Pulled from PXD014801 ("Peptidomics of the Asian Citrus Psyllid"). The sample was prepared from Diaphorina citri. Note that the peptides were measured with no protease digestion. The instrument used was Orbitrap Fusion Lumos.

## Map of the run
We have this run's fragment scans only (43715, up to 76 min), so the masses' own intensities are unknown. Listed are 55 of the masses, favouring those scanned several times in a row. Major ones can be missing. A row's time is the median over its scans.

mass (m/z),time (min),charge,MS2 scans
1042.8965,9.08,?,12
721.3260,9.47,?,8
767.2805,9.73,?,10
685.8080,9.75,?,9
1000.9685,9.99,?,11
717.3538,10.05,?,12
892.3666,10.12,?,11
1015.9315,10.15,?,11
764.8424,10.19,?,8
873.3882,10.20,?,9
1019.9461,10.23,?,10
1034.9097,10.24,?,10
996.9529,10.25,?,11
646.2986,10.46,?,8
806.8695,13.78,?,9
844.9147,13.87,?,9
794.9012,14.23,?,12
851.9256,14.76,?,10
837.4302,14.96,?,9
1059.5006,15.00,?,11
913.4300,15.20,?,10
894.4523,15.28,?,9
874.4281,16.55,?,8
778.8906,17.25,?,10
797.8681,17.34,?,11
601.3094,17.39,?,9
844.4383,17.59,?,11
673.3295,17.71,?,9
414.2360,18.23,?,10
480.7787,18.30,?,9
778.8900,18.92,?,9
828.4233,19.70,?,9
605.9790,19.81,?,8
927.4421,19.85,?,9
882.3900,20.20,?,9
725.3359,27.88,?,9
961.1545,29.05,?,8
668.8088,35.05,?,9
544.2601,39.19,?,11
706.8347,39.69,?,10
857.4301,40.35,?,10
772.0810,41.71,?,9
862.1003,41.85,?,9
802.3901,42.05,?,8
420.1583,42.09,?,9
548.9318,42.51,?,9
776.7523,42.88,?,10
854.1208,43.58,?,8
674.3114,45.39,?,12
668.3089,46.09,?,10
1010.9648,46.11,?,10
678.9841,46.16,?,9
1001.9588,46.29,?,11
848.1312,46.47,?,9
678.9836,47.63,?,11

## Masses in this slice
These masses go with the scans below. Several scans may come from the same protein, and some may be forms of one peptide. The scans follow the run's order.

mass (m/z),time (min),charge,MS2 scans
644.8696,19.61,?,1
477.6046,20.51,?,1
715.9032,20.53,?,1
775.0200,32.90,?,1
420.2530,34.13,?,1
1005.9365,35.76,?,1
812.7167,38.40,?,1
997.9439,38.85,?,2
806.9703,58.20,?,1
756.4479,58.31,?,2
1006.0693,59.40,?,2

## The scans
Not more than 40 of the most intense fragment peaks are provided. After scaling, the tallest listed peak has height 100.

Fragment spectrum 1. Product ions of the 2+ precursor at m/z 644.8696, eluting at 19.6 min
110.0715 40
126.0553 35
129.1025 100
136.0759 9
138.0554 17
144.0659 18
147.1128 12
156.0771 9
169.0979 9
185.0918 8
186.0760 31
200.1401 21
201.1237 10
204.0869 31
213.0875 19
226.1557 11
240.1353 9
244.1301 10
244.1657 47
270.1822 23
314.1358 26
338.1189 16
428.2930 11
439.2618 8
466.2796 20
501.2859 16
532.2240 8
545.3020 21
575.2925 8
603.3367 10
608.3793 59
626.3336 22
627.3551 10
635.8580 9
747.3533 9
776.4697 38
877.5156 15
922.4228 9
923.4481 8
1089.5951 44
Annotated peaks: 129.1025 y_1-H2O, 147.1128 y_1, 200.1401 b_2, 314.1358 PDT internal, 439.2618 y_9++, 545.3020 y_11++, 608.3793 y_6, 635.8580 precursor-H2O++, 776.4697 y_8, 877.5156 y_9, 1089.5951 y_11
Proposed peptide: AKPDTPAPPPAVK
Probability correct: 90%
Protein: Nucleolin (LOC103513769, A0A3Q0J7K5)

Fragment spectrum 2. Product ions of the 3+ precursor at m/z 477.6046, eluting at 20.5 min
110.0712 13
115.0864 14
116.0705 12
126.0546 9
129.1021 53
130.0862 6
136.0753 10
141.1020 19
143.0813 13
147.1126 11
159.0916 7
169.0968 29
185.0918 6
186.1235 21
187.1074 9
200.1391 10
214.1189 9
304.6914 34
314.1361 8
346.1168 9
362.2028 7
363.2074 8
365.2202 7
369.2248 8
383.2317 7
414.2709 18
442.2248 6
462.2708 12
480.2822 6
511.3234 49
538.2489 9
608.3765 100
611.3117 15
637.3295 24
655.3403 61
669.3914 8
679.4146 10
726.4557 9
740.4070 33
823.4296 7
Annotated peaks: 115.0864 a_2, 129.1021 y_1-H2O, 130.0862 y_1-NH3, 141.1020 PA-CO internal, 143.0813 b_2, 147.1126 y_1, 169.0968 PA internal, 186.1235 a_3, 200.1391 AK internal, 214.1189 b_3, 304.6914 y_6++, 314.1361 PDT internal, 365.2202 PPAV internal, 414.2709 y_4, 462.2708 PPPAV internal, 511.3234 y_5, 608.3765 y_6, 637.3295 b_7-H2O, 655.3403 b_7, 679.4146 y_7, 823.4296 b_9
Proposed peptide: AAAKPDTPAPPPAVK
Probability correct: 99%
Protein: Nucleolin (LOC103513769, A0A3Q0J7K5)

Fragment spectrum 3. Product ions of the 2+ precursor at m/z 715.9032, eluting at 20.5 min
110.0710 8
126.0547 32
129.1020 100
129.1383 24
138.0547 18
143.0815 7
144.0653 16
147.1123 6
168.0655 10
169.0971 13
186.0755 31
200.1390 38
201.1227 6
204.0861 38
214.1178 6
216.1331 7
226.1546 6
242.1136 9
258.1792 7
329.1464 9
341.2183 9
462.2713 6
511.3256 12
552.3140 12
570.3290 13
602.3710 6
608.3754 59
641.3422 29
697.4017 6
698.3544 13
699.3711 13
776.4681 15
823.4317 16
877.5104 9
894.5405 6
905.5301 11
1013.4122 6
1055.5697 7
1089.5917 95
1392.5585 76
The same neutral mass as scan 2, at another charge and at about the same time. Recurring here: that scan's b_2, b_3, b_9, y_1, y_5 and y_6.
Annotated peaks: 129.1020 y_1-H2O, 143.0815 b_2, 147.1123 y_1, 214.1178 b_3, 462.2713 PPPAV internal, 511.3256 y_5, 608.3754 y_6, 776.4681 y_8, 823.4317 b_9, 877.5104 y_9, 1089.5917 y_11
Proposed peptide: AAAKPDTPAPPPAVK
Probability correct: 99%
Protein: Nucleolin (LOC103513769, A0A3Q0J7K5)

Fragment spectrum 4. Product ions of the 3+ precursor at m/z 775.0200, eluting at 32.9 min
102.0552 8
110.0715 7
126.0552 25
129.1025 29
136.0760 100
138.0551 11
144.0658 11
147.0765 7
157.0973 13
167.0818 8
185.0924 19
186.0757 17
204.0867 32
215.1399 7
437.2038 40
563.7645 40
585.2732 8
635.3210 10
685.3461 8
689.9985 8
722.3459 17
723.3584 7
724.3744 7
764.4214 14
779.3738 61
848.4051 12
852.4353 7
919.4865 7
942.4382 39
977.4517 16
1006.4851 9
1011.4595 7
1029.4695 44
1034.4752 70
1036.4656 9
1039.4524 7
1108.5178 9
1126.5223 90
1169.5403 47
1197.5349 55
Annotated peaks: 102.0552 E immonium, 136.0760 Y immonium, 157.0973 PS-CO internal, 167.0818 PS-H2O internal, 185.0924 PS internal, 563.7645 y_10++, 635.3210 y_5, 685.3461 b_6, 722.3459 y_6, 779.3738 y_7, 848.4051 b_7, 942.4382 y_8, 977.4517 b_8, 1011.4595 y_9-H2O, 1029.4695 y_9, 1034.4752 b_9, 1108.5178 y_10-H2O, 1126.5223 y_10, 1169.5403 a_10, 1197.5349 b_10
Proposed peptide: VWRDGAYEGYPSYGSSERLM
Probability correct: 99%
Protein: Uncharacterized protein LOC103523241 (LOC103523241, A0A1S3DSU7)

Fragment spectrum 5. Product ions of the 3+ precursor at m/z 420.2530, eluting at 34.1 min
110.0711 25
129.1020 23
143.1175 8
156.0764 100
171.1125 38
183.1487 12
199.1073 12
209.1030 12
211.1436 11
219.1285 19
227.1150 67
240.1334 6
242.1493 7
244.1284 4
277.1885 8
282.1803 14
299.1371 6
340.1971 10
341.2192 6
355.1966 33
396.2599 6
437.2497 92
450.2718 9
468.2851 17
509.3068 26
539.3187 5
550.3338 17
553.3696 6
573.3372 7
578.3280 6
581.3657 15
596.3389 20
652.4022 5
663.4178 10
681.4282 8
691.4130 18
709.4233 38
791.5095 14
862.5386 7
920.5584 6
Annotated peaks: 110.0711 H immonium, 143.1175 a_2, 156.0764 y_1, 171.1125 b_2, 183.1487 IP-CO internal, 209.1030 y_2-H2O, 211.1436 IP internal, 219.1285 y_4++, 227.1150 y_2, 242.1493 b_3, 282.1803 PIA internal, 340.1971 y_3, 355.1966 PEK internal, 396.2599 y_7++, 437.2497 y_4, 509.3068 y_9++, 550.3338 y_5, 573.3372 y_11++, 578.3280 b_6-H2O, 581.3657 PEKLI internal, 596.3389 b_6, 663.4178 y_6, 681.4282 a_7, 691.4130 b_7-H2O, 709.4233 b_7, 791.5095 y_7, 920.5584 y_8
Proposed peptide: LGAPEKLIPIAH
Probability correct: 90%
Protein: Alpha-crystallin B chain (LOC103518597, A0A1S4EMS5)

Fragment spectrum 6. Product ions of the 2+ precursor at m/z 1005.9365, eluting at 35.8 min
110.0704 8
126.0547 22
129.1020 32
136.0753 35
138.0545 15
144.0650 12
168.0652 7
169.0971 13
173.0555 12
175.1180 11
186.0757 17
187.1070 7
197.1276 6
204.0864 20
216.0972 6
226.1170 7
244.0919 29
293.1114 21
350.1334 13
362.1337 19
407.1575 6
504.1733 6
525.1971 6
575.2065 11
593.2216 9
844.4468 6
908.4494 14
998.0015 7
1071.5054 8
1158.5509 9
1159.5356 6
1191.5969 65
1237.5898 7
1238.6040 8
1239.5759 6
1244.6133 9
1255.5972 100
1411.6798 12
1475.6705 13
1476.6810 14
Annotated peaks: 136.0753 Y immonium, 173.0555 b_2, 216.0972 a_3, 244.0919 b_3, 293.1114 YE internal, 350.1334 YEG internal, 407.1575 b_4, 575.2065 b_6-H2O, 593.2216 b_6, 844.4468 y_8-CH4SO, 908.4494 y_8, 1071.5054 y_9, 1158.5509 y_10, 1191.5969 y_11-CH4SO, 1237.5898 y_11-H2O, 1238.6040 y_11-H2O isotope, 1255.5972 y_11, 1411.6798 y_13-CH4SO, 1475.6705 y_13, 1476.6810 y_13 isotope
Proposed peptide: DGAYEGYPSYGSSERLM[Oxidation]I
Probability correct: 99%
Protein: Uncharacterized protein LOC103523241 (LOC103523241, A0A1S3DSU7)

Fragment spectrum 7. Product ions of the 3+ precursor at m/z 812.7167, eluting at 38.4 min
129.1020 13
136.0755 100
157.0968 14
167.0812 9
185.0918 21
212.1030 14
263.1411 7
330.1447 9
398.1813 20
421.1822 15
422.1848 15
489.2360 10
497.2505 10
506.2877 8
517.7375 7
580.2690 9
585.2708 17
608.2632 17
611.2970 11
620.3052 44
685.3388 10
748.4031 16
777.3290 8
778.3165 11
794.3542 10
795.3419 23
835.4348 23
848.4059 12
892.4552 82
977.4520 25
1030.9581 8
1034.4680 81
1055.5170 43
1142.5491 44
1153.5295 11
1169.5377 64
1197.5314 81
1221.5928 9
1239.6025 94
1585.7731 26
Compared with scan 4, the neutral mass is about 113.09 Da heavier. Recurring here: that scan's b_6, b_7, b_8, b_9 and b_10. Moved by the same mass: scan 4's y_5 to 748.4031 (y_6 here), y_6 to 835.4348 (y_7 here), y_7 to 892.4552 (y_8 here), y_8 to 1055.5170 (y_9 here), y_9 to 1142.5491 (y_10 here).
Annotated peaks: 136.0755 Y immonium, 157.0968 PS-CO internal, 167.0812 PS-H2O internal, 185.0918 PS internal, 263.1411 y_2, 517.7375 b_9++, 611.2970 y_11-H2O++, 620.3052 y_11++, 685.3388 b_6, 748.4031 y_6, 835.4348 y_7, 848.4059 b_7, 892.4552 y_8, 977.4520 b_8, 1030.9581 b_18++, 1034.4680 b_9, 1055.5170 y_9, 1142.5491 y_10, 1169.5377 a_10, 1197.5314 b_10, 1221.5928 y_11-H2O, 1239.6025 y_11
Proposed peptide: VWRDGAYEGYPSYGSSERLMI
Probability correct: 99%
Protein: Uncharacterized protein LOC103523241 (LOC103523241, A0A1S3DSU7)

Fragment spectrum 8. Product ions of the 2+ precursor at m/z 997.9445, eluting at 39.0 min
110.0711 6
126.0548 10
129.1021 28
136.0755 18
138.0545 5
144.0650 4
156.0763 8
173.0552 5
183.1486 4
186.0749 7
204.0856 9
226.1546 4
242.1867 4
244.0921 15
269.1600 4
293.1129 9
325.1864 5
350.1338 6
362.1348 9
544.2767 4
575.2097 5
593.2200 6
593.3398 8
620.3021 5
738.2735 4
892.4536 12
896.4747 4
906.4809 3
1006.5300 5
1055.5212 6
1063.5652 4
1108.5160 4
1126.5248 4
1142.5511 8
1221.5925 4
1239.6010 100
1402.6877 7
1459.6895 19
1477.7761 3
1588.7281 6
Compared with scan 6, this peptide measures about 15.98 Da lighter. Shared peaks include scan 6's b_2, b_3 and b_6. Moved by the same mass: that scan's y_8 to 892.4536, y_9 to 1055.5212, y_10 to 1142.5511, y_11 to 1239.6010, y_13 to 1459.6895.
Annotated peaks: 136.0755 Y immonium, 173.0552 b_2, 244.0921 b_3, 293.1129 YE internal, 350.1338 YEG internal, 575.2097 b_6-H2O, 593.2200 b_6, 620.3021 y_11++, 738.2735 b_7-H2O, 892.4536 y_8, 1055.5212 y_9, 1142.5511 y_10, 1221.5925 y_11-H2O, 1239.6010 y_11, 1459.6895 y_13, 1588.7281 y_14
Proposed peptide: DGAYEGYPSYGSSERLMI
Probability correct: 99%
Protein: Uncharacterized protein LOC103523241 (LOC103523241, A0A1S3DSU7)

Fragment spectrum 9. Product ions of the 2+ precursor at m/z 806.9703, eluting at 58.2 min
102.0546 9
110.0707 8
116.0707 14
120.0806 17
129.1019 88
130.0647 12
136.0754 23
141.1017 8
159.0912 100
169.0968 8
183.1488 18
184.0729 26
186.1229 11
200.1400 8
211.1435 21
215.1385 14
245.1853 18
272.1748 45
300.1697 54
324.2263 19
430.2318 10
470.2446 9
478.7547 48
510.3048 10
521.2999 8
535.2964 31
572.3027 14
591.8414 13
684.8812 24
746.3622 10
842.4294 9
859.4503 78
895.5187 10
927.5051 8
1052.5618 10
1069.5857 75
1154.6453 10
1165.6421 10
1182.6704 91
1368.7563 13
Annotated peaks: 102.0546 E immonium, 159.0912 W immonium, 183.1488 LP-CO internal, 211.1435 LP internal, 245.1853 y_2, 272.1748 IW-CO internal, 300.1697 IW internal, 324.2263 LPI internal, 430.2318 b_8++, 470.2446 b_9-NH3++, 478.7547 b_9++, 510.3048 PIIW internal, 535.2964 b_10++, 591.8414 b_11++, 684.8812 b_12++, 746.3622 b_7, 842.4294 b_8-NH3, 859.4503 b_8, 1052.5618 b_10-NH3, 1069.5857 b_10, 1165.6421 b_11-NH3, 1182.6704 b_11, 1368.7563 b_12
Proposed peptide: TSVKESNLPIIWLL
Probability correct: 90%
Protein: Adenylate kinase isoenzyme 1-like (LOC103505531, A0A3Q0IKF1)

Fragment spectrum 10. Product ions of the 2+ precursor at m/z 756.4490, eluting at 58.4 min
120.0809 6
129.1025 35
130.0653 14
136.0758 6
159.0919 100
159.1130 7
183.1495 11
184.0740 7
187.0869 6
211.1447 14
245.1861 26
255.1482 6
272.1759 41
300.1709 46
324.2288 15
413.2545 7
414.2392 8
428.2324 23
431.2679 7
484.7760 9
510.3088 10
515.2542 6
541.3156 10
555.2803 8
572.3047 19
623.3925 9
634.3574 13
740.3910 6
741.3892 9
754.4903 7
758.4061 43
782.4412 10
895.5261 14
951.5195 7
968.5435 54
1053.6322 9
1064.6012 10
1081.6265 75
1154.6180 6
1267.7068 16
Against scan 9, the neutral mass is about 101.04 Da lighter. The peaks in common include scan 9's y_2. Shifted by that mass, divided by the ion's charge: scan 9's b_8 to 758.4061 (b_7 here), b_9++ to 428.2324 (b_8++ here), b_10 to 968.5435 (b_9 here), b_10++ to 484.7760 (b_9++ here), b_11 to 1081.6265 (b_10 here).
Annotated peaks: 159.0919 W immonium, 159.1130 a_2, 183.1495 LP-CO internal, 211.1447 LP internal, 245.1861 y_2, 272.1759 IW-CO internal, 300.1709 IW internal, 324.2288 LPI internal, 413.2545 y_3-H2O, 428.2324 b_8++, 431.2679 y_3, 484.7760 b_9++, 510.3088 PIIW internal, 541.3156 b_10++, 623.3925 PIIWL internal, 634.3574 b_11++, 740.3910 b_7-H2O, 754.4903 y_6, 758.4061 b_7, 951.5195 b_9-NH3, 968.5435 b_9, 1053.6322 a_10, 1064.6012 b_10-NH3, 1081.6265 b_10, 1267.7068 b_11
Proposed peptide: SVKESNLPIIWLL
Probability correct: 90%
Protein: Adenylate kinase isoenzyme 1-like (LOC103505531, A0A3Q0IKF1)

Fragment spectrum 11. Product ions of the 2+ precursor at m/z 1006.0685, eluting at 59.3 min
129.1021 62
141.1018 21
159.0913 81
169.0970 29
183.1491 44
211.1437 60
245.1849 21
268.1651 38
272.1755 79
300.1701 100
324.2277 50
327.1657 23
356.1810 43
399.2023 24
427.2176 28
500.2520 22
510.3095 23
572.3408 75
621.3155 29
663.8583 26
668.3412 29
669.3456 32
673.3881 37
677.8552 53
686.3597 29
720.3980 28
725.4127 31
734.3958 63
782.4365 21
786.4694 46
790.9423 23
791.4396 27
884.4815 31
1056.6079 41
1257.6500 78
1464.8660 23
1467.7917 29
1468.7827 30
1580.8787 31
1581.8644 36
Compared with scan 9, the neutral mass is about 398.20 Da heavier. Shared peaks include that scan's y_2. Moved by the same mass, divided by the ion's charge: scan 9's b_8 to 1257.6500 (b_12 here), b_9++ to 677.8552 (b_13++ here), b_10 to 1467.7917 (b_14 here), b_10++ to 734.3958 (b_14++ here), b_11 to 1580.8787 (b_15 here).
Annotated peaks: 141.1018 a_2, 159.0913 W immonium, 169.0970 b_2, 245.1849 y_2, 268.1651 b_3, 324.2277 LPI internal, 399.2023 b_4, 500.2520 b_5, 510.3095 PIIW internal, 668.3412 b_7-H2O, 669.3456 b_13-NH3++, 677.8552 b_13++, 686.3597 b_7, 734.3958 b_14++, 782.4365 b_15-NH3++, 790.9423 b_15++, 791.4396 b_15++ isotope, 1257.6500 b_12, 1467.7917 b_14, 1468.7827 b_14 isotope, 1580.8787 b_15
Proposed peptide: APVMTSVKESNLPIIWLL
Probability correct: 98%
Protein: Adenylate kinase isoenzyme 1-like (LOC103505531, A0A3Q0IKF1)

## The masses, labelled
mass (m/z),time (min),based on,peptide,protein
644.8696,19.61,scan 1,AKPDTPAPPPAVK,Nucleolin (A0A3Q0J7K5)
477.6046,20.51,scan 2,AAAKPDTPAPPPAVK,Nucleolin (A0A3Q0J7K5)
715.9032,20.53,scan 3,AAAKPDTPAPPPAVK,Nucleolin (A0A3Q0J7K5)
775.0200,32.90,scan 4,VWRDGAYEGYPSYGSSERLM,Uncharacterized protein LOC103523241 (A0A1S3DSU7)
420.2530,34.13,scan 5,LGAPEKLIPIAH,Alpha-crystallin B chain (A0A1S4EMS5)
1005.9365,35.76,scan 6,DGAYEGYPSYGSSERLM[Oxidation]I,Uncharacterized protein LOC103523241 (A0A1S3DSU7)
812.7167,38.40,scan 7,VWRDGAYEGYPSYGSSERLMI,Uncharacterized protein LOC103523241 (A0A1S3DSU7)
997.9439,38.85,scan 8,DGAYEGYPSYGSSERLMI,Uncharacterized protein LOC103523241 (A0A1S3DSU7)
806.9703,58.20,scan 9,TSVKESNLPIIWLL,Adenylate kinase isoenzyme 1-like (A0A3Q0IKF1)
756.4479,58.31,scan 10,SVKESNLPIIWLL,Adenylate kinase isoenzyme 1-like (A0A3Q0IKF1)
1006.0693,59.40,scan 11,APVMTSVKESNLPIIWLL,Adenylate kinase isoenzyme 1-like (A0A3Q0IKF1)

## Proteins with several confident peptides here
- Scans 1, 2 and 3: 2 peptides of Nucleolin (LOC103513769, A0A3Q0J7K5). These scans cover residues 50-64 of its 157 residues.
- Scans 4, 6, 7 and 8: 3 peptides of Uncharacterized protein LOC103523241 (LOC103523241, A0A1S3DSU7). These scans cover residues 149-169 of its 336 residues.
- Scans 9, 10 and 11: 3 peptides of Adenylate kinase isoenzyme 1-like (LOC103505531, A0A3Q0IKF1). These scans cover residues 40-57 of its 158 residues.